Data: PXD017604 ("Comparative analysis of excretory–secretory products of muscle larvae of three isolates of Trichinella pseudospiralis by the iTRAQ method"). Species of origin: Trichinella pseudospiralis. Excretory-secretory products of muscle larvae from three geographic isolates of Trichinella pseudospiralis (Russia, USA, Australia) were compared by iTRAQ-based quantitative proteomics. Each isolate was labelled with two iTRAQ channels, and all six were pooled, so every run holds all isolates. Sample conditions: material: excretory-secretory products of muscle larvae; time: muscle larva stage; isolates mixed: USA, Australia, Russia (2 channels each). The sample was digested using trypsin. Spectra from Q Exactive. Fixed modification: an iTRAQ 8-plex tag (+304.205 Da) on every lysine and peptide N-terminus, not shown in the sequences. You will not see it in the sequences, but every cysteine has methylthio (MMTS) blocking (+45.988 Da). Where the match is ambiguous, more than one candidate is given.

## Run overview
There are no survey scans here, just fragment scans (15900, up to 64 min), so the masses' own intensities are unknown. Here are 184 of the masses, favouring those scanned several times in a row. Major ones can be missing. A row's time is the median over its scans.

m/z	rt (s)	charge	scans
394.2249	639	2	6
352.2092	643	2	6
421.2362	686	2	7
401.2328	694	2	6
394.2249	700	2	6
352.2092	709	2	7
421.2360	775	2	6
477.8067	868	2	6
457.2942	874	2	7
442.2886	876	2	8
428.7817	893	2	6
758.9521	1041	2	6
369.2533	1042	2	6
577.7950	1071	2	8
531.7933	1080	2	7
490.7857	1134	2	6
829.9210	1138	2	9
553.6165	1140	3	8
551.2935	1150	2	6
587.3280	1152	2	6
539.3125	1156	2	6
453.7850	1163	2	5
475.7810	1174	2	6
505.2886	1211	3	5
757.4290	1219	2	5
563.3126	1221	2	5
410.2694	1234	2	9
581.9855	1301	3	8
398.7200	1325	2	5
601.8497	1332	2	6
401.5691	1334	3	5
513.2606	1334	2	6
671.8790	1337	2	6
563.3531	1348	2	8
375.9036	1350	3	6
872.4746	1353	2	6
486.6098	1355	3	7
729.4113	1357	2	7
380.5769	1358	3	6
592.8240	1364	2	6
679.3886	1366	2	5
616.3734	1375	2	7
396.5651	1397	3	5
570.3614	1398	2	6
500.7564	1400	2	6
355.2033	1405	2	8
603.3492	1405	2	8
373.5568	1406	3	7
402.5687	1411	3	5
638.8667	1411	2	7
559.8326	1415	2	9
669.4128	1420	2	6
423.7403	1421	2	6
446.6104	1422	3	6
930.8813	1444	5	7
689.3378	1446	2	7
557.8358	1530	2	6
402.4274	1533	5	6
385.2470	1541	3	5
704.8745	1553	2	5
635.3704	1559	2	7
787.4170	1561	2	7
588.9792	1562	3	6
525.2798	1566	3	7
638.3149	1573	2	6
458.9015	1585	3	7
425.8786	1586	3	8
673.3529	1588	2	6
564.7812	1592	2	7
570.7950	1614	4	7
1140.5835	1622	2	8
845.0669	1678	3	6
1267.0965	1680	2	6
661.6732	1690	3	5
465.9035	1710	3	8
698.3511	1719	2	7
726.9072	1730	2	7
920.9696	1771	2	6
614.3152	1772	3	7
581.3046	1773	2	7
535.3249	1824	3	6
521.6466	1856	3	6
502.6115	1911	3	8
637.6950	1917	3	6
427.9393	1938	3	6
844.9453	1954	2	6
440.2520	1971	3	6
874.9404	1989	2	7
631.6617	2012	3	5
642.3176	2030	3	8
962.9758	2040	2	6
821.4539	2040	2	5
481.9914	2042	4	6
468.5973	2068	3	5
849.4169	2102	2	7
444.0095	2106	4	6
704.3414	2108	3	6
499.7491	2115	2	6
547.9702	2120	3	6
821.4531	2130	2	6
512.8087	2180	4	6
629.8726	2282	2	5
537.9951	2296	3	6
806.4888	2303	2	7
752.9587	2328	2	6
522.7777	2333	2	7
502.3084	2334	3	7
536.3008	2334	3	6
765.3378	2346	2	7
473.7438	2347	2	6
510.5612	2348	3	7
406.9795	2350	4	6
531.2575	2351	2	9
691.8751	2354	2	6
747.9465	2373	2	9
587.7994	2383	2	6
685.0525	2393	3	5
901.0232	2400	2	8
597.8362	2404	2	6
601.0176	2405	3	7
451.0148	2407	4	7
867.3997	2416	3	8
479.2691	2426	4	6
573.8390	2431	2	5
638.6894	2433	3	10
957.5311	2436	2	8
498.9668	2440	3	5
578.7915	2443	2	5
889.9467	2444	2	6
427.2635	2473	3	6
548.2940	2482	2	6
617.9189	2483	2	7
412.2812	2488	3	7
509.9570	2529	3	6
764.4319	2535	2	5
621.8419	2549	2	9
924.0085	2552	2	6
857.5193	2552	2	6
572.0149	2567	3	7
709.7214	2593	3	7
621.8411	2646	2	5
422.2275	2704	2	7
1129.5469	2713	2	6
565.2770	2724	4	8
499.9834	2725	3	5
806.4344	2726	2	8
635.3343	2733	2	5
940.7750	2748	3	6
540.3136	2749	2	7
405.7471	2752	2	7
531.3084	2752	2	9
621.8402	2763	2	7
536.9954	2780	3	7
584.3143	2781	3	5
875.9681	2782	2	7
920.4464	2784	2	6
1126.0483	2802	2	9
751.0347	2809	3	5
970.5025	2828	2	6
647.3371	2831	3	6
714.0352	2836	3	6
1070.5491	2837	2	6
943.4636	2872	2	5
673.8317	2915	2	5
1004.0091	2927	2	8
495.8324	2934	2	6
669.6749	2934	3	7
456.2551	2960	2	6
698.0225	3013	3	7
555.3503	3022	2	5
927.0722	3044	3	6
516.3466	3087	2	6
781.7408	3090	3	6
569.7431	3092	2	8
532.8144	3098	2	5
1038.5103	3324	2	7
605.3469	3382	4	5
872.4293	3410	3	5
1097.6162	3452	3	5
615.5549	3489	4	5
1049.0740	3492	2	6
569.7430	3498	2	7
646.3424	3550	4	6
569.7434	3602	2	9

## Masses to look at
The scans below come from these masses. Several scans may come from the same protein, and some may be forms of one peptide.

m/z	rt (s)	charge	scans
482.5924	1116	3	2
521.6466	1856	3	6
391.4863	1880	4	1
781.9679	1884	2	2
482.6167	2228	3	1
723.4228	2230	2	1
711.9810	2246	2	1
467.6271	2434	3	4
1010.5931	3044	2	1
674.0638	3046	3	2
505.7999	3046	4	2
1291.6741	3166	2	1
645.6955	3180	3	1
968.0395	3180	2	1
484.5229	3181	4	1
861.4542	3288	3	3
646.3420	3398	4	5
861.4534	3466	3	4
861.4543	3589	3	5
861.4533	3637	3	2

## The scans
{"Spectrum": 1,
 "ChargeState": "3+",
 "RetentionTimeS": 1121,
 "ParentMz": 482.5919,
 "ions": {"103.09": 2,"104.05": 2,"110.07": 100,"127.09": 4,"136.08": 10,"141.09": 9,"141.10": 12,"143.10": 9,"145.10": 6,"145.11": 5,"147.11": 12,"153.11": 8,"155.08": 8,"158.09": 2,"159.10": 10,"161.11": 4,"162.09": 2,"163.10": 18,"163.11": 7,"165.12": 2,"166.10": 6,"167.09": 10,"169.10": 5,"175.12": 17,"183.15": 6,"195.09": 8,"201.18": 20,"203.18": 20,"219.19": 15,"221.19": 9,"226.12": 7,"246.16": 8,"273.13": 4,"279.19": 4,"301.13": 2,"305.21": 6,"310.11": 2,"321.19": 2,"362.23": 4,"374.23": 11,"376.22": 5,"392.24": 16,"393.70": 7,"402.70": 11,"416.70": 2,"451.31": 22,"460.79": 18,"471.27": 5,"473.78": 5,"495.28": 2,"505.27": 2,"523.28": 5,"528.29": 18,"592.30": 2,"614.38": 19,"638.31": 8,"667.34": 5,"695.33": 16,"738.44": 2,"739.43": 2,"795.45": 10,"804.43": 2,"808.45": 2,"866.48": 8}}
Candidate sequences:
1. SMN[Deamidated]GHYK	99%
Fragment assignments: {"y1": 451.31, "y2": 614.38, "y3 2+": 376.22, "y4": 808.45, "b1": 392.24, "b2": 523.28, "b3": 638.31, "b4": 695.33, "b5 2+": 416.70, "b2-H2O": 505.27, "a2": 495.28, "a4": 667.34, "int. N[Deamidated]GH": 310.11, "M immonium": 104.05, "H immonium": 110.07, "Y immonium": 136.08, "cleaved tag": 305.21}

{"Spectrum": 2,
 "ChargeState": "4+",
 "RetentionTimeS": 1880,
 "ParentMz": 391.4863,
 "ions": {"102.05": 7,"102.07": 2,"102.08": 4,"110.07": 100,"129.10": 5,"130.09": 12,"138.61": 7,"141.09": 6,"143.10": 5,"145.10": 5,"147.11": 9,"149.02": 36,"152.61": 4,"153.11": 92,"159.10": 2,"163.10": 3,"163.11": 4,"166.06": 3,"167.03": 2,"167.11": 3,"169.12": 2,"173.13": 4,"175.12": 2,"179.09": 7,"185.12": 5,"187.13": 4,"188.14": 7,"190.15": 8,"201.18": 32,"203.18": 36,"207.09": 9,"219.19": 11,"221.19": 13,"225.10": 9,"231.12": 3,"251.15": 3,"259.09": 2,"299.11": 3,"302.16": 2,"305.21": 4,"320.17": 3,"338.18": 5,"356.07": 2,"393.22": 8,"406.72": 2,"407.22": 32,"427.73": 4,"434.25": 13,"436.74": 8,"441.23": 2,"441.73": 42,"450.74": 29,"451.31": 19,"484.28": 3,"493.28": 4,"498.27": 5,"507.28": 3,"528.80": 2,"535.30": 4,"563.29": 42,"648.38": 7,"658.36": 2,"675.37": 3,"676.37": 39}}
Candidate sequences:
1. EEIHSLVK	99%
Fragment assignments: {"y1": 451.31, "b1": 434.25, "b2": 563.29, "b3": 676.37, "b4 2+": 407.22, "b5 2+": 450.74, "b6 2+": 507.28, "b3-H2O": 658.36, "b5-H2O 2+": 441.73, "b6-H2O 2+": 498.27, "a2": 535.30, "a3": 648.38, "int. HS-H2O": 207.09, "int. HS": 225.10, "int. IH": 251.15, "int. IHS-H2O": 320.17, "int. IHS": 338.18, "E immonium": 102.05, "H immonium": 110.07}

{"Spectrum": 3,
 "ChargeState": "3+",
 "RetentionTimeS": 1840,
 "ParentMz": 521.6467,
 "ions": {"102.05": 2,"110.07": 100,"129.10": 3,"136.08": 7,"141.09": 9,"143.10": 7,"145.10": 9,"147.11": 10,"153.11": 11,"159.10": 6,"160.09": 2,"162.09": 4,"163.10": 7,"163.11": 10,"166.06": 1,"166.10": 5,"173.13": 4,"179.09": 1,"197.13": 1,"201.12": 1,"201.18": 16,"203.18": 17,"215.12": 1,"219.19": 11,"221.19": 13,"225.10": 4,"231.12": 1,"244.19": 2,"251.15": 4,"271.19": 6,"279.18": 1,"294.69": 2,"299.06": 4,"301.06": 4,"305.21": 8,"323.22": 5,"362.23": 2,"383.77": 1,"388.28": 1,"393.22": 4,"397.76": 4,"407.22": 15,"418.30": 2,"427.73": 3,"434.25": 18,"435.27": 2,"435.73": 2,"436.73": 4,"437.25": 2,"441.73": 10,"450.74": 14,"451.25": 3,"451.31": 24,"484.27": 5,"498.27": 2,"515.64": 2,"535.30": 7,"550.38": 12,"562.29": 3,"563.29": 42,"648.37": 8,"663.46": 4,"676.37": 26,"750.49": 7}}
Same neutral mass as scan 2, in a different charge state. The peaks in common include scan 2's b1, b2, b3, b4 2+, b5 2+ and y1.
Candidate sequences:
1. EEIHSLVK	99%
Fragment assignments: {"y1": 451.31, "y2": 550.38, "y3": 663.46, "y4": 750.49, "b1": 434.25, "b2": 563.29, "b3": 676.37, "b4 2+": 407.22, "b5 2+": 450.74, "y5-H2O 2+": 435.27, "b5-H2O 2+": 441.73, "b6-H2O 2+": 498.27, "a2": 535.30, "a3": 648.37, "parent-H2O 3+": 515.64, "int. HS": 225.10, "int. IH": 251.15, "int. HSLV": 437.25, "E immonium": 102.05, "H immonium": 110.07, "cleaved tag": 305.21}

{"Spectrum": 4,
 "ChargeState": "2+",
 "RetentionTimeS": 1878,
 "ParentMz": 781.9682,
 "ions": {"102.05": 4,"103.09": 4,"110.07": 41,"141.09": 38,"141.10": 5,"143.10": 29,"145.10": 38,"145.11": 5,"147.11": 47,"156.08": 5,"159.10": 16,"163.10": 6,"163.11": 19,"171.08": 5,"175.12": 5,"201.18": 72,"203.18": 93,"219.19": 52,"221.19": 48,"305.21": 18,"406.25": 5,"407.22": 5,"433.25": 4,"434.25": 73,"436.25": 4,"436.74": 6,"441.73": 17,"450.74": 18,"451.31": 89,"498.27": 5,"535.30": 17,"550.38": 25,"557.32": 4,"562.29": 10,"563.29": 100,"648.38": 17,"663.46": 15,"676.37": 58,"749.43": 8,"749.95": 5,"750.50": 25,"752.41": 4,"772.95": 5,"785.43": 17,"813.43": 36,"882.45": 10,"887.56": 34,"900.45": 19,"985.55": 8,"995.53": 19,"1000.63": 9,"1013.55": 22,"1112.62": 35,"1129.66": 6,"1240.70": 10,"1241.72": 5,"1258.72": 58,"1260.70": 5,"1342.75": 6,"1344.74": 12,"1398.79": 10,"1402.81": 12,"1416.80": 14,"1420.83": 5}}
The same neutral mass as scan 3, in a different charge state. Recurring here: that scan's b2, b3, b4 2+, b5 2+, y1, y2, y3 and y4.
Candidate sequences:
1. EEIHSLVK	99%
Fragment assignments: {"y1": 451.31, "y2": 550.38, "y3": 663.46, "y4": 750.50, "y5": 887.56, "y6": 1000.63, "y7": 1129.66, "b1": 434.25, "b2": 563.29, "b3": 676.37, "b4": 813.43, "b4 2+": 407.22, "b5": 900.45, "b5 2+": 450.74, "b6": 1013.55, "b7": 1112.62, "b5-H2O": 882.45, "b5-H2O 2+": 441.73, "b6-H2O": 995.53, "b6-H2O 2+": 498.27, "a1": 406.25, "a2": 535.30, "a3": 648.38, "a4": 785.43, "a6": 985.55, "parent-H2O 2+": 772.95, "E immonium": 102.05, "H immonium": 110.07}

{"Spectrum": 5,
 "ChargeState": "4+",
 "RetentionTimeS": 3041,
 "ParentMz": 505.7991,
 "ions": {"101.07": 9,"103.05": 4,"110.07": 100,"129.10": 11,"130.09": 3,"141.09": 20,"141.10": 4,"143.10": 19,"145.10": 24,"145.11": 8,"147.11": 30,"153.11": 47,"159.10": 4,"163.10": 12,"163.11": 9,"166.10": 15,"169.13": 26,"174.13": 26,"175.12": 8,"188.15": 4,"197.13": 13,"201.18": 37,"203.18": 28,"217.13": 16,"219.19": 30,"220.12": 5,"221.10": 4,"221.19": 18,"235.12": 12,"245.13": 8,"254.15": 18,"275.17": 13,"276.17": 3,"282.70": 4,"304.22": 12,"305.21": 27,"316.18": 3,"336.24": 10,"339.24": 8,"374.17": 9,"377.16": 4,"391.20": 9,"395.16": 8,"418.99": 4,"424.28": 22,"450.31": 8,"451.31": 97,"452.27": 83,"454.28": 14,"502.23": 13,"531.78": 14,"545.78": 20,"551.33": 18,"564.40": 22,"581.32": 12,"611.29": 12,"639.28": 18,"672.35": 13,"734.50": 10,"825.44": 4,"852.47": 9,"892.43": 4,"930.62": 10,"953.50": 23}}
Candidate sequences:
1. FPFEQHPVGILK	99%
Fragment assignments: {"y1": 451.31, "y2": 564.40, "y2 2+": 282.70, "y4": 734.50, "y6": 930.62, "b1": 452.27, "b4": 825.44, "b5": 953.50, "b6 2+": 545.78, "b9 2+": 672.35, "a1": 424.28, "int. PVG": 254.15, "int. PFE": 374.17, "int. EQH-H2O": 377.16, "int. EQH": 395.16, "int. PFEQH": 639.28, "Q immonium": 101.07, "H immonium": 110.07, "cleaved tag": 305.21}

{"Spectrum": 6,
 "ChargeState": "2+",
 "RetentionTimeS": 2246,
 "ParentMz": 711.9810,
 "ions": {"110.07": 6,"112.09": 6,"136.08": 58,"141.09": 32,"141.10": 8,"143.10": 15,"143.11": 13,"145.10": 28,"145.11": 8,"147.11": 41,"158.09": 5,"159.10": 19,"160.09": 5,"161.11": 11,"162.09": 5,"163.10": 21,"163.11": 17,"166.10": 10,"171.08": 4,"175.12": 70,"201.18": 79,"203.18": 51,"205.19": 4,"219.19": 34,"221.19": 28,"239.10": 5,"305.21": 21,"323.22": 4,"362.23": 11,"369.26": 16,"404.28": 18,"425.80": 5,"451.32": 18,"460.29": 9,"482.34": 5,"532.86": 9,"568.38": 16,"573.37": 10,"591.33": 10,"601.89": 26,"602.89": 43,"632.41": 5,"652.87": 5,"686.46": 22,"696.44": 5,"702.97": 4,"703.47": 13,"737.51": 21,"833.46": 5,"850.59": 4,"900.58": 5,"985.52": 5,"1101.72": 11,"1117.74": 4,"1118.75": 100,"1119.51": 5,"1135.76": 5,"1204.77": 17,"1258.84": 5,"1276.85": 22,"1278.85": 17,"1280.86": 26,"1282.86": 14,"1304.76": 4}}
Candidate sequences:
1. KILTALR	90%
Fragment assignments: {"y1": 175.12, "y4": 460.29, "y5": 573.37, "y6": 686.46, "b1": 737.51, "b2": 850.59, "b4 2+": 532.86, "b5": 1135.76, "b5 2+": 568.38, "y1-NH3": 158.09, "b5-H2O": 1117.74, "parent-H2O 2+": 702.97, "parent-NH3 2+": 703.47, "R-NH3 immonium": 112.09}

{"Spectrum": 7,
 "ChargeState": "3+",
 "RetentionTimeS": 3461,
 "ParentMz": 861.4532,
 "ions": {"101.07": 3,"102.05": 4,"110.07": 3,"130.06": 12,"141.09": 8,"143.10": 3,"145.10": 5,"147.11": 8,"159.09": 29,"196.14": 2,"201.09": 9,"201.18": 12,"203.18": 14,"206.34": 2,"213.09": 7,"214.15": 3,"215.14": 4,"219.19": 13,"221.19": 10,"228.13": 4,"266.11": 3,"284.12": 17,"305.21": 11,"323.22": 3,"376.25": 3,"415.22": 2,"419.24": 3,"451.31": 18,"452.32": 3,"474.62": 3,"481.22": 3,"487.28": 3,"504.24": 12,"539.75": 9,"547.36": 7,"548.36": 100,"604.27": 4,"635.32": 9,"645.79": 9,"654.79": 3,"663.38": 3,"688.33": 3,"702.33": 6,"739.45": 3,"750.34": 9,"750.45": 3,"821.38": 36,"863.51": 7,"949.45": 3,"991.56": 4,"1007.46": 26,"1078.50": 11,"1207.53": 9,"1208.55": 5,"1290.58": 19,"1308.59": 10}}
Candidate sequences:
1. NTDN[Deamidated]AWAETIAVQISDPK	85%
2. N[Deamidated]TDNAWAETIAVQISDPK	5%
Same sequence; the site is what is uncertain.
Fragment assignments (first sequence): {"y1": 451.31, "y2": 548.36, "y5": 863.51, "y6": 991.56, "b5": 821.38, "b6": 1007.46, "b7": 1078.50, "b9": 1308.59, "y6-H2O 2+": 487.28, "b9-H2O": 1290.58, "int. AE": 201.09, "int. DP": 213.09, "int. TI": 215.14, "int. VQ": 228.13, "Q immonium": 101.07, "E immonium": 102.05, "W immonium": 159.09}

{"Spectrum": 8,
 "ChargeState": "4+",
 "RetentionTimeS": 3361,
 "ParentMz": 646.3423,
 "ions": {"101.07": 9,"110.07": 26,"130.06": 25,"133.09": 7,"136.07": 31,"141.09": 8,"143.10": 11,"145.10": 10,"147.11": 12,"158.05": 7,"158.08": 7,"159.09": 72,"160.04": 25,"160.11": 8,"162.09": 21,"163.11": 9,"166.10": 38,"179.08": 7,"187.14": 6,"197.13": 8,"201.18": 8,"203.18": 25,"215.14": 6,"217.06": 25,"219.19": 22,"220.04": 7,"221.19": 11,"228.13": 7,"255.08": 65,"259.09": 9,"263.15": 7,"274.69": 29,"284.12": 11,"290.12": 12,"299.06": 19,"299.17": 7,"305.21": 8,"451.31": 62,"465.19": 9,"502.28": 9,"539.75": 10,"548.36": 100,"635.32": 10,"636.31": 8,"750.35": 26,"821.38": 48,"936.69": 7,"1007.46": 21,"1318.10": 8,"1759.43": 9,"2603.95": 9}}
Same neutral mass as scan 7, in a different charge state, but 2 min earlier. The peaks in common include that scan's b5, b6, y1 and y2.
Candidate sequences:
1. NTDN[Deamidated]AWAETIAVQISDPK	60%
2. N[Deamidated]TDNAWAETIAVQISDPK	30%
Same sequence; the site is what is uncertain.
Fragment assignments (first sequence): {"y1": 451.31, "y2": 548.36, "y2 2+": 274.69, "b3": 635.32, "b4": 750.35, "b5": 821.38, "b6": 1007.46, "b2-H2O": 502.28, "int. AVQ": 299.17, "Q immonium": 101.07, "W immonium": 159.09, "cleaved tag": 305.21}

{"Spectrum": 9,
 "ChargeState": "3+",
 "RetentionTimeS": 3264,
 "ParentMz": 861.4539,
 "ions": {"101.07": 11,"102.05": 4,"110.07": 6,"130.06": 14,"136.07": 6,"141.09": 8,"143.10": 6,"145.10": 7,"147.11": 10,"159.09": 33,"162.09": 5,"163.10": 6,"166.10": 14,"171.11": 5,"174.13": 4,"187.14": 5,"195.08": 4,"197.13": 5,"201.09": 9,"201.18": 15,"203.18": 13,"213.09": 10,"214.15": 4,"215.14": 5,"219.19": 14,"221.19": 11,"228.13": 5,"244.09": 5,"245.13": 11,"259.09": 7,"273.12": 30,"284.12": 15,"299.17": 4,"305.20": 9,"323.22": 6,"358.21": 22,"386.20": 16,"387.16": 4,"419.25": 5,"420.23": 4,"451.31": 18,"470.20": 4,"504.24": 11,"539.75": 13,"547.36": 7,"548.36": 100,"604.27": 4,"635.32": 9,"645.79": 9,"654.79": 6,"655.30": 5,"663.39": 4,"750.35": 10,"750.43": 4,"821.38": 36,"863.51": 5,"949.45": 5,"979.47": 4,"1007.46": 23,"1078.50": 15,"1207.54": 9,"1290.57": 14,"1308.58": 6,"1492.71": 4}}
Same precursor as scan 7, but 3 min earlier. Recurring here: that scan's b5, b6, b7, b9, y1, y2 and y5.
Candidate sequences:
1. NTDN[Deamidated]AWAETIAVQISDPK	95%
2. N[Deamidated]TDNAWAETIAVQISDPK	5%
Same sequence; the site is what is uncertain.
Fragment assignments (first sequence): {"y1": 451.31, "y2": 548.36, "y3": 663.39, "y4": 750.43, "y5": 863.51, "b1": 419.25, "b3": 635.32, "b4": 750.35, "b5": 821.38, "b6": 1007.46, "b7": 1078.50, "b8": 1207.54, "b9": 1308.58, "b11": 1492.71, "b9-H2O": 1290.57, "a6": 979.47, "int. AV": 171.11, "int. DP": 213.09, "int. VQ": 228.13, "int. AVQ": 299.17, "int. WAE": 387.16, "Q immonium": 101.07, "E immonium": 102.05, "W immonium": 159.09}

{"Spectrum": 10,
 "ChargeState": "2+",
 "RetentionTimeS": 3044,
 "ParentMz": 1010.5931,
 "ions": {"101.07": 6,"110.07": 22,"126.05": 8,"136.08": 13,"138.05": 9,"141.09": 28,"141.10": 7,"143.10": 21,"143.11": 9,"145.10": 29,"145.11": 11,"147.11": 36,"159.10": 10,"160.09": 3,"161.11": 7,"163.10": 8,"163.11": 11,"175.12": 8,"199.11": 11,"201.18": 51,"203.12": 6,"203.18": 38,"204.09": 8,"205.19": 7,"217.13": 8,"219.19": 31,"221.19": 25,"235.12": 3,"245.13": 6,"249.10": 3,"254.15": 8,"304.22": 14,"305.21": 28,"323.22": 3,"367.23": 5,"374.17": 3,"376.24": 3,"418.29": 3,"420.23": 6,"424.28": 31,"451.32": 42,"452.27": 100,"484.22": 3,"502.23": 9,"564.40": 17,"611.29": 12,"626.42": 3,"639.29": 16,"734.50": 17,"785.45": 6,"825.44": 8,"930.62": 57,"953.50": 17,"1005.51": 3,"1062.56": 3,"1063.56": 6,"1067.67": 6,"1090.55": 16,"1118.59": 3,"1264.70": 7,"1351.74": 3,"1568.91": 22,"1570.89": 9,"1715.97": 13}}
Same neutral mass as scan 5, at another charge and at about the same time. Shared peaks include that scan's b1, b4, b5, y1, y2, y4 and y6.
Candidate sequences:
1. FPFEQHPVGILK	99%
Fragment assignments: {"y1": 451.32, "y2": 564.40, "y4": 734.50, "y6": 930.62, "y7": 1067.67, "y11": 1568.91, "b1": 452.27, "b4": 825.44, "b5": 953.50, "b6": 1090.55, "b11 2+": 785.45, "a1": 424.28, "a6": 1062.56, "int. PVG": 254.15, "int. PVGI": 367.23, "int. PFE": 374.17, "int. PFEQ": 502.23, "int. PFEQH": 639.29, "Q immonium": 101.07, "H immonium": 110.07, "cleaved tag": 305.21}

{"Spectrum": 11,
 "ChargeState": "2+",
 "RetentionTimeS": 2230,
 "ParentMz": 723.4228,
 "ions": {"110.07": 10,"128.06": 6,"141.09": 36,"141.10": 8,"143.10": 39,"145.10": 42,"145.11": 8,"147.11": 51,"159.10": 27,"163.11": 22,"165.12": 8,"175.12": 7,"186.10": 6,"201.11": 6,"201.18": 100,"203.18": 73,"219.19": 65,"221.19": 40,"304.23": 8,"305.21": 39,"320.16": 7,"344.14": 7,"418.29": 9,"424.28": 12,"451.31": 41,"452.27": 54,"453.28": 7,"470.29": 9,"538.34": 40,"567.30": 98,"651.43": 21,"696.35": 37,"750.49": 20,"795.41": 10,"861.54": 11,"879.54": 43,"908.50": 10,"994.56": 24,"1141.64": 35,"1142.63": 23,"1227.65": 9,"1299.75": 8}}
Candidate sequences:
1. FN[Deamidated]EVISK	99%
Fragment assignments: {"y1": 451.31, "y2": 538.34, "y3": 651.43, "y4": 750.49, "y5": 879.54, "y6": 994.56, "b2": 567.30, "b4": 795.41, "b5": 908.50, "a1": 424.28, "int. N[Deamidated]EV": 344.14}

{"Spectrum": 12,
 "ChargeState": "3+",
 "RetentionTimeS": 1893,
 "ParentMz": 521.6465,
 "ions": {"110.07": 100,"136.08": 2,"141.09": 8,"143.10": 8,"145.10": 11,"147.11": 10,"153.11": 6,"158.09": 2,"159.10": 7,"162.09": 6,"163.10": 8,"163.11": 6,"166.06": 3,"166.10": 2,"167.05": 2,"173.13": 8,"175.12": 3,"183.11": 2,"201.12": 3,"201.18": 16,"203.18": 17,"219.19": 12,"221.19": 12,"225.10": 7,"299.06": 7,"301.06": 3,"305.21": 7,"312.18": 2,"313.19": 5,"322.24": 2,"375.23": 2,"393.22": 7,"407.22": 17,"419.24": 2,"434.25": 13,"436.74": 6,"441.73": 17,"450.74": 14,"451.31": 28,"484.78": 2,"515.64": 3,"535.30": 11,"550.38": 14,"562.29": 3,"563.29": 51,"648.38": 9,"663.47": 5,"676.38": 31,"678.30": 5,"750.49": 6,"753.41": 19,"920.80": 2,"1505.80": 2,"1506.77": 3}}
The same precursor as scan 3. The peaks in common include that scan's b2, b3, b4 2+, b5 2+, y1, y2, y3 and y4.
Candidate sequences:
1. EEIHSLVK	99%
Fragment assignments: {"y1": 451.31, "y2": 550.38, "y3": 663.47, "y4": 750.49, "b1": 434.25, "b2": 563.29, "b3": 676.38, "b4 2+": 407.22, "b5 2+": 450.74, "b5-H2O 2+": 441.73, "a2": 535.30, "a3": 648.38, "parent-H2O 3+": 515.64, "int. SL-CO": 173.13, "int. SL-H2O": 183.11, "int. SL": 201.12, "int. HS": 225.10, "H immonium": 110.07, "cleaved tag": 305.21}

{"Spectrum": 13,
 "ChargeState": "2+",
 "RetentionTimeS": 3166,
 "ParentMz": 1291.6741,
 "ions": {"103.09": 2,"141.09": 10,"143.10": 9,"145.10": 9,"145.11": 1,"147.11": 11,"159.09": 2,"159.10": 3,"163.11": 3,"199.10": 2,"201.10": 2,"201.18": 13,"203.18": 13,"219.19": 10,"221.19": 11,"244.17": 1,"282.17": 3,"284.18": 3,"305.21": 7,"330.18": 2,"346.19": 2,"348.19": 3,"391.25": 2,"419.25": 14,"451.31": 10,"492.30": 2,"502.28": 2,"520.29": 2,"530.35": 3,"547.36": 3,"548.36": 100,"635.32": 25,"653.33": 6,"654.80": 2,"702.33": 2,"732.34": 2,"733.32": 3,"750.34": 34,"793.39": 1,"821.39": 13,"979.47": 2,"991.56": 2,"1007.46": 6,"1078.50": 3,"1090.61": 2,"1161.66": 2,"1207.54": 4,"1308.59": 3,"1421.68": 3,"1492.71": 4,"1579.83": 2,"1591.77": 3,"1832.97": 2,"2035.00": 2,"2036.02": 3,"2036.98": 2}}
Same neutral mass as scan 7, at another charge, but 5 min earlier. Shared peaks include scan 7's b5, b6, b7, b9, y1, y2 and y6.
Candidate sequences:
1. NTDN[Deamidated]AWAETIAVQISDPK	99%
Fragment assignments: {"y1": 451.31, "y2": 548.36, "y6": 991.56, "y7": 1090.61, "y8": 1161.66, "y14": 1832.97, "b1": 419.25, "b2": 520.29, "b3": 635.32, "b4": 750.34, "b5": 821.39, "b6": 1007.46, "b7": 1078.50, "b8": 1207.54, "b9": 1308.59, "b10": 1421.68, "b11": 1492.71, "b12": 1591.77, "b16": 2035.00, "y2-H2O": 530.35, "b2-H2O": 502.28, "b4-H2O": 732.34, "b4-NH3": 733.32, "a1": 391.25, "a2": 492.30, "a5": 793.39, "a6": 979.47, "W immonium": 159.09, "cleaved tag": 305.21, "b16 M+1": 2036.02}

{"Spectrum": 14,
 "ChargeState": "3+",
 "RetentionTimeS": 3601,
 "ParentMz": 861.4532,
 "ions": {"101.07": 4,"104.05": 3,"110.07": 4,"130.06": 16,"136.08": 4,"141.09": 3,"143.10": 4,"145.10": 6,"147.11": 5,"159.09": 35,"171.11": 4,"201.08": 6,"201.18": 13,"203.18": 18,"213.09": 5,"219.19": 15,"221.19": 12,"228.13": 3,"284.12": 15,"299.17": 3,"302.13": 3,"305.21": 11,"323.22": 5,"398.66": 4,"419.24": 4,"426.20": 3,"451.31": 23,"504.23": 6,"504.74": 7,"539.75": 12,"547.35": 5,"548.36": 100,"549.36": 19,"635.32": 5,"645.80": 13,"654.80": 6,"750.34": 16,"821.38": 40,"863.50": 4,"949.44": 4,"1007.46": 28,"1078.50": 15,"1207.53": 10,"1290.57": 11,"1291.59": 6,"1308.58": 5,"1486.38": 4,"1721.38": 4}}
The same precursor as scan 7, but 2 min later. Shared peaks include that scan's b5, b6, b7, b9, y1, y2 and y5.
Candidate sequences:
1. NTDN[Deamidated]AWAETIAVQISDPK	98%
Fragment assignments: {"y1": 451.31, "y2": 548.36, "y5": 863.50, "b1": 419.24, "b3": 635.32, "b4": 750.34, "b5": 821.38, "b6": 1007.46, "b7": 1078.50, "b8": 1207.53, "b9": 1308.58, "b9-H2O": 1290.57, "int. AV": 171.11, "int. AE": 201.08, "int. DP": 213.09, "int. VQ": 228.13, "int. AET-H2O": 284.12, "int. AET": 302.13, "W immonium": 159.09, "cleaved tag": 305.21}

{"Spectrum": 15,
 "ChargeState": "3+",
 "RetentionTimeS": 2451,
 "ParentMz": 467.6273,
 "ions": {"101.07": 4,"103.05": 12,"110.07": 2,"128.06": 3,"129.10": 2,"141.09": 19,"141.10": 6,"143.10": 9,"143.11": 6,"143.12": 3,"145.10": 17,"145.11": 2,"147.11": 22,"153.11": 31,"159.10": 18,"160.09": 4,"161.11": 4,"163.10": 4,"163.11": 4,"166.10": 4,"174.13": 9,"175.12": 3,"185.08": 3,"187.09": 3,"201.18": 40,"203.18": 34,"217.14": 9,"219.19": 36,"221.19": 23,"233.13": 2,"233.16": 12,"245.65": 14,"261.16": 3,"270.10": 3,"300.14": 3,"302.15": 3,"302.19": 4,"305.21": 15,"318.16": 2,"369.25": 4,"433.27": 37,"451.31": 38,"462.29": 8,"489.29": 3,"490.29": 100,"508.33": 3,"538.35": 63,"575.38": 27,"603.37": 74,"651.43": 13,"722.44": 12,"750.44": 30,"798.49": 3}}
Candidate sequences:
1. ANLFSLK	45%
Fragment assignments: {"y1": 451.31, "y3": 651.43, "y4": 798.49, "b2": 490.29, "b3": 603.37, "b4": 750.44, "a2": 462.29, "a3": 575.38, "a4": 722.44, "cleaved tag": 305.21}

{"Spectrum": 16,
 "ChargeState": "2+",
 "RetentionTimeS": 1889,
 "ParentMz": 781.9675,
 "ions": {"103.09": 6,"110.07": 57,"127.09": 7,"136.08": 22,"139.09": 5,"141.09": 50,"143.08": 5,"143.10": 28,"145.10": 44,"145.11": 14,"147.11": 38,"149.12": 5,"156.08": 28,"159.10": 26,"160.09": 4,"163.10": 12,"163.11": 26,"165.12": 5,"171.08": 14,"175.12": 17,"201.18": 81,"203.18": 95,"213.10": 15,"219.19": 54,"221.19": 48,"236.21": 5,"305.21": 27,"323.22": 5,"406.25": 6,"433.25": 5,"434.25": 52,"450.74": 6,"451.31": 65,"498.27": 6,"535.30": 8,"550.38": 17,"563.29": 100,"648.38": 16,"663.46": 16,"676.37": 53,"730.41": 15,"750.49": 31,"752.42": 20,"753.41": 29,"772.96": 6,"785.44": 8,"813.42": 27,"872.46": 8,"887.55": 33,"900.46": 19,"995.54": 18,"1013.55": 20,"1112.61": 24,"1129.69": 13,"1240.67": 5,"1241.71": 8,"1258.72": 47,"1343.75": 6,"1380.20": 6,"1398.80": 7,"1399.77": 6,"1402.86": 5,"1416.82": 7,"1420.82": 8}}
Same precursor as scan 4 and at about the same time. Recurring here: that scan's b6, b7, y1, y2, y3, y4, y5 and y7.
Candidate sequences:
1. EEIHSLVK	99%
Fragment assignments: {"y1": 451.31, "y2": 550.38, "y3": 663.46, "y4": 750.49, "y5": 887.55, "y7": 1129.69, "b1": 434.25, "b2": 563.29, "b3": 676.37, "b4": 813.42, "b5": 900.46, "b5 2+": 450.74, "b6": 1013.55, "b7": 1112.61, "b6-H2O": 995.54, "b6-H2O 2+": 498.27, "a1": 406.25, "a2": 535.30, "a3": 648.38, "a4": 785.44, "a5": 872.46, "parent-H2O 2+": 772.96, "H immonium": 110.07, "cleaved tag": 305.21}

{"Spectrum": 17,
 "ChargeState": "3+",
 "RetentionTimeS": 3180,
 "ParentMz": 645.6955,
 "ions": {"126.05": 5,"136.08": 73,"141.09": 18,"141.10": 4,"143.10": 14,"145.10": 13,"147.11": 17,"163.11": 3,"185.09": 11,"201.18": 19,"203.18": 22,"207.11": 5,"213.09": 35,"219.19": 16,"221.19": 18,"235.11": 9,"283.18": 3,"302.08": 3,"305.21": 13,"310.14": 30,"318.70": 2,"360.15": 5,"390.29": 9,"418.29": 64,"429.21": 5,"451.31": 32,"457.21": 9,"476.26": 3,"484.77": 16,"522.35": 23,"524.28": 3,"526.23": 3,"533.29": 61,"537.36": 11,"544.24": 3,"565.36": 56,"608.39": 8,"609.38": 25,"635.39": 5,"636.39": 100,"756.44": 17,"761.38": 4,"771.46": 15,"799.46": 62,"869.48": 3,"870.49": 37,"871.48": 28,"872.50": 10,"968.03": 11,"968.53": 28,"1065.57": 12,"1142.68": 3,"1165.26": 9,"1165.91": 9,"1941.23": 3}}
Candidate sequences:
1. LFAYAPPDFSAK	99%
Fragment assignments: {"y1": 451.31, "y2": 522.35, "y3": 609.38, "y4": 756.44, "y5": 871.48, "y6": 968.53, "y6 2+": 484.77, "y7": 1065.57, "y7 2+": 533.29, "b1": 418.29, "b2": 565.36, "b3": 636.39, "b4": 799.46, "b5": 870.49, "y6-NH3 2+": 476.26, "y7-H2O 2+": 524.28, "a1": 390.29, "a2": 537.36, "a3": 608.39, "a4": 771.46, "int. PD-CO": 185.09, "int. AY-CO": 207.11, "int. PD": 213.09, "int. AY": 235.11, "int. PDF": 360.15, "Y immonium": 136.08}

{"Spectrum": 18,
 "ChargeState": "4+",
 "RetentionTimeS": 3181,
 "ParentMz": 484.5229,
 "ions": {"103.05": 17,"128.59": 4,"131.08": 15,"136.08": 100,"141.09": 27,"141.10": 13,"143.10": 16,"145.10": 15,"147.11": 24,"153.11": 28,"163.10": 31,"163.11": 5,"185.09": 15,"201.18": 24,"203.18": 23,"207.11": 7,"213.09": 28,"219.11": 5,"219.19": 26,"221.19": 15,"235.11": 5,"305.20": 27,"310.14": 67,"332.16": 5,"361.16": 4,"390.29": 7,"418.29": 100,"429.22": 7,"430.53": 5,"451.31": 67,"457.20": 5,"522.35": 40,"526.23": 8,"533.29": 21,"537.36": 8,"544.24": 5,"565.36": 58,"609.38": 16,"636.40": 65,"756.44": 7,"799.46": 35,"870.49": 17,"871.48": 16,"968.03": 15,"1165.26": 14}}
The same neutral mass as scan 17, at another charge and at about the same time. Shared peaks include scan 17's b4, b5, y1, y2, y3, y4, y5 and y7 2+.
Candidate sequences:
1. LFAYAPPDFSAK	99%
Fragment assignments: {"y1": 451.31, "y2": 522.35, "y3": 609.38, "y4": 756.44, "y5": 871.48, "y7 2+": 533.29, "b1": 418.29, "b2": 565.36, "b3": 636.40, "b4": 799.46, "b5": 870.49, "a1": 390.29, "a2": 537.36, "parent 2+": 968.03, "int. PD-CO": 185.09, "int. AY-CO": 207.11, "int. PD": 213.09, "int. FA": 219.11, "int. AY": 235.11, "int. PPD": 310.14, "int. PPDF": 457.20, "Y immonium": 136.08}

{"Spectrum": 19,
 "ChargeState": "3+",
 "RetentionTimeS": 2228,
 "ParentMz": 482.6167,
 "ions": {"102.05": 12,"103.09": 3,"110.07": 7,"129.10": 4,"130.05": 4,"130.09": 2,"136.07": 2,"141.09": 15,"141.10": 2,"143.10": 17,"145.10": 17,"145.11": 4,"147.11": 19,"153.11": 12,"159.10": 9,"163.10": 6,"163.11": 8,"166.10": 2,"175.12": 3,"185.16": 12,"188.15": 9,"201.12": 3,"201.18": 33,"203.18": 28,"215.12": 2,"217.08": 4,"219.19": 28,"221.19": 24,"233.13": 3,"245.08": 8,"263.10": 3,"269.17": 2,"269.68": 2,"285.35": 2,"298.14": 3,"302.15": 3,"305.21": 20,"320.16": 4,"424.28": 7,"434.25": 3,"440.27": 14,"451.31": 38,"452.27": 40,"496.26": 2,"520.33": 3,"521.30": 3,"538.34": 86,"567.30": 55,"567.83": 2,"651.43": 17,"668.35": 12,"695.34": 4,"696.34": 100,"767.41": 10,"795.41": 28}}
Same neutral mass as scan 11, in a different charge state and at about the same time. Recurring here: that scan's b2, b4, y1, y2 and y3.
Candidate sequences:
1. FN[Deamidated]EVISK	95%
Fragment assignments: {"y1": 451.31, "y2": 538.34, "y2 2+": 269.68, "y3": 651.43, "y5 2+": 440.27, "b1": 452.27, "b2": 567.30, "b3": 696.34, "b4": 795.41, "y2-H2O": 520.33, "a1": 424.28, "a3": 668.35, "a4": 767.41, "int. IS": 201.12, "E immonium": 102.05}

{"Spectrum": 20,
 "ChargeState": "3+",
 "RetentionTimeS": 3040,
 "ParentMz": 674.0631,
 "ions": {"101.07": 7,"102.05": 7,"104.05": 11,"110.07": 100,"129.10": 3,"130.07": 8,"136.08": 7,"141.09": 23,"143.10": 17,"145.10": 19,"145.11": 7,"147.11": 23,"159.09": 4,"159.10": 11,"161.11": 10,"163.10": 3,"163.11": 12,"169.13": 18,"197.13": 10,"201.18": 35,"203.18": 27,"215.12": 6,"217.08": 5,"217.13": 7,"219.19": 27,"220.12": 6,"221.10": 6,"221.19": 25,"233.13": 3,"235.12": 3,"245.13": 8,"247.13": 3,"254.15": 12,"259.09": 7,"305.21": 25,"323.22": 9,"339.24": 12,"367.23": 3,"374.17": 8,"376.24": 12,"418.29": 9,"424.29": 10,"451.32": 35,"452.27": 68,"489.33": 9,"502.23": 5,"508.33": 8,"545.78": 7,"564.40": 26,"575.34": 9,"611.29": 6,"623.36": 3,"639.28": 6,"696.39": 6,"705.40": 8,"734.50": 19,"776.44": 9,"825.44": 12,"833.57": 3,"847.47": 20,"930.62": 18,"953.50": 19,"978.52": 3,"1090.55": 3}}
The same neutral mass as scan 5, in a different charge state and at about the same time. The peaks in common include that scan's b1, b4, b5, b6 2+, y1, y2, y4 and y6.
Candidate sequences:
1. FPFEQHPVGILK	99%
Fragment assignments: {"y1": 451.32, "y2": 564.40, "y3 2+": 339.24, "y4": 734.50, "y5": 833.57, "y6": 930.62, "b1": 452.27, "b3": 696.39, "b4": 825.44, "b5": 953.50, "b6": 1090.55, "b6 2+": 545.78, "b11-H2O 2+": 776.44, "a1": 424.29, "int. PVG": 254.15, "int. PVGI": 367.23, "int. PFE": 374.17, "int. PFEQ": 502.23, "int. PFEQH": 639.28, "Q immonium": 101.07, "E immonium": 102.05, "H immonium": 110.07}

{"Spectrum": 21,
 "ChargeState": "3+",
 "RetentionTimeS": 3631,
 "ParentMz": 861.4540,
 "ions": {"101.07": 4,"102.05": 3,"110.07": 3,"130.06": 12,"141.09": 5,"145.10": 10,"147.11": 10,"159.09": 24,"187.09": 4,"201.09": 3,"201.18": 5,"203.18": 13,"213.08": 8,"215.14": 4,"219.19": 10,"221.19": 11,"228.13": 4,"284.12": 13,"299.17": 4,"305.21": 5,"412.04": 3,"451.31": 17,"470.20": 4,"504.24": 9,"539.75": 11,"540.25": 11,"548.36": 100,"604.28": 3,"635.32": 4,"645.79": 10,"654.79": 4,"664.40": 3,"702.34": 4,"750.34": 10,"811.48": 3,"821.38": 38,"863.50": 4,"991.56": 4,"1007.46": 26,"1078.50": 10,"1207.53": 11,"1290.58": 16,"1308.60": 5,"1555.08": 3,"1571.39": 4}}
Same precursor as scan 9, but 6 min later. Shared peaks include that scan's b5, b6, b7, b8, b9, y1, y2 and y5.
Candidate sequences:
1. NTDN[Deamidated]AWAETIAVQISDPK	95%
Fragment assignments: {"y1": 451.31, "y2": 548.36, "y5": 863.50, "y6": 991.56, "b3": 635.32, "b4": 750.34, "b5": 821.38, "b6": 1007.46, "b7": 1078.50, "b8": 1207.53, "b9": 1308.60, "b9-H2O": 1290.58, "int. AE": 201.09, "int. DP": 213.08, "int. VQ": 228.13, "Q immonium": 101.07, "E immonium": 102.05, "W immonium": 159.09, "cleaved tag": 305.21}

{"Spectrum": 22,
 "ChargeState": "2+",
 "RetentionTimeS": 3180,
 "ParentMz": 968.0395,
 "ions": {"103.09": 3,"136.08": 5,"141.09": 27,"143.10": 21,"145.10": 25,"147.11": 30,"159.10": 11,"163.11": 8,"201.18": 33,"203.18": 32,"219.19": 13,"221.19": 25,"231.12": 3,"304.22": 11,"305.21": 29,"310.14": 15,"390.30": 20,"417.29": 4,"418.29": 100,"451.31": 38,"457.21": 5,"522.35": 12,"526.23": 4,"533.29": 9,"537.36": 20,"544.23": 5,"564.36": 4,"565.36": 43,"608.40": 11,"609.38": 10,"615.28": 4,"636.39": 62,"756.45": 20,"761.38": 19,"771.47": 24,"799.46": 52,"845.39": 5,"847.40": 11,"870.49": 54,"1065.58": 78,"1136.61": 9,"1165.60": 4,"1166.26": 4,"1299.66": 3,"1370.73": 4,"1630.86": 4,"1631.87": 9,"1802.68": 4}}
The same neutral mass as scan 17, in a different charge state and at about the same time. The peaks in common include scan 17's b4, b5, y1, y2, y3, y4, y7 and y7 2+.
Candidate sequences:
1. LFAYAPPDFSAK	99%
Fragment assignments: {"y1": 451.31, "y2": 522.35, "y3": 609.38, "y4": 756.45, "y7": 1065.58, "y7 2+": 533.29, "y8": 1136.61, "y9": 1299.66, "y10": 1370.73, "b1": 418.29, "b2": 565.36, "b3": 636.39, "b4": 799.46, "b5": 870.49, "a1": 390.30, "a2": 537.36, "a3": 608.40, "int. PPD": 310.14, "int. PPDF": 457.21, "int. PPDFS": 544.23, "Y immonium": 136.08}

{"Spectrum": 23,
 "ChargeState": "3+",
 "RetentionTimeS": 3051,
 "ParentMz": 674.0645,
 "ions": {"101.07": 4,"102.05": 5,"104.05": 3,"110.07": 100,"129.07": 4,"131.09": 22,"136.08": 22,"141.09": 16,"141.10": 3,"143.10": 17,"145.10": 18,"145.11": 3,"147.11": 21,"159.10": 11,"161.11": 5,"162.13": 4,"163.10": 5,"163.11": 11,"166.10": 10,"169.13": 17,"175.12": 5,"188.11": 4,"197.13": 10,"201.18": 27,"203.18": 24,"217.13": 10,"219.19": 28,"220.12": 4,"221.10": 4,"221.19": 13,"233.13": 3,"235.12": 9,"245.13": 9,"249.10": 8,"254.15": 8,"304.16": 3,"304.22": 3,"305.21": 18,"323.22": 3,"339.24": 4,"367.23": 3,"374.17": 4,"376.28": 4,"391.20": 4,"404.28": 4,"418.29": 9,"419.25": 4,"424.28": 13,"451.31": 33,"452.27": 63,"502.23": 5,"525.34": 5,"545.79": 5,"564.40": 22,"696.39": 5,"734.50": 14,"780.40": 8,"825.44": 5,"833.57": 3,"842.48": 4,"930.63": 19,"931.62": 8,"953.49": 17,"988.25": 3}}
Same neutral mass as scan 10, in a different charge state and at about the same time. Shared peaks include scan 10's b1, b4, b5, y1, y2, y4 and y6.
Candidate sequences:
1. FPFEQHPVGILK	99%
Fragment assignments: {"y1": 451.31, "y2": 564.40, "y3 2+": 339.24, "y4": 734.50, "y5": 833.57, "y6": 930.63, "b1": 452.27, "b3": 696.39, "b4": 825.44, "b5": 953.49, "b6 2+": 545.79, "a1": 424.28, "int. PVG": 254.15, "int. PFEQ": 502.23, "Q immonium": 101.07, "E immonium": 102.05, "H immonium": 110.07, "cleaved tag": 305.21}

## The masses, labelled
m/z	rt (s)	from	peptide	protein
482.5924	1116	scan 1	SMN[Deamidated]GHYK	NUDT9
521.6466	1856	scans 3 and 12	EEIHSLVK	NUDT9
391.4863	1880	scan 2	EEIHSLVK	NUDT9
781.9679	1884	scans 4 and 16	EEIHSLVK	NUDT9
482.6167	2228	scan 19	FN[Deamidated]EVISK	NUDT9
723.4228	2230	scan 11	FN[Deamidated]EVISK	NUDT9
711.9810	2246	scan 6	KILTALR	NUDT9
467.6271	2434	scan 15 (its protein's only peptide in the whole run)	ANLFSLK (only a guess)	Ago1, if the peptide is right (rests on one peptide)
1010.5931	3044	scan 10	FPFEQHPVGILK	NUDT9
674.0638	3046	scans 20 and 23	FPFEQHPVGILK	NUDT9
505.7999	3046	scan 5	FPFEQHPVGILK	NUDT9
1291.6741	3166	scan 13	NTDN[Deamidated]AWAETIAVQISDPK	NUDT9
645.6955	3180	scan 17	LFAYAPPDFSAK	NUDT9
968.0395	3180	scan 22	LFAYAPPDFSAK	NUDT9
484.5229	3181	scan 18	LFAYAPPDFSAK	NUDT9
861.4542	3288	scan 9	NTDN[Deamidated]AWAETIAVQISDPK (site uncertain)	NUDT9
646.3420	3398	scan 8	NTDN[Deamidated]AWAETIAVQISDPK (site uncertain)	NUDT9
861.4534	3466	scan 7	NTDN[Deamidated]AWAETIAVQISDPK (site uncertain)	NUDT9
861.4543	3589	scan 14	NTDN[Deamidated]AWAETIAVQISDPK	NUDT9
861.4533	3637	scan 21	NTDN[Deamidated]AWAETIAVQISDPK	NUDT9

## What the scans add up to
- Scans 1, 2, 3, 4, 5, 6, 7, 8, 9, 10, 11, 12, 13, 14, 16, 17, 18, 19, 20, 21, 22 and 23: 7 peptides of ADP-ribose pyrophosphatase, mitochondrial (NUDT9, A0A0V1FPS7). These scans cover residues 256-262, 438-444, 619-630, 1085-1096, 1223-1230, 1249-1266 and 1325-1331 of its 1382 residues.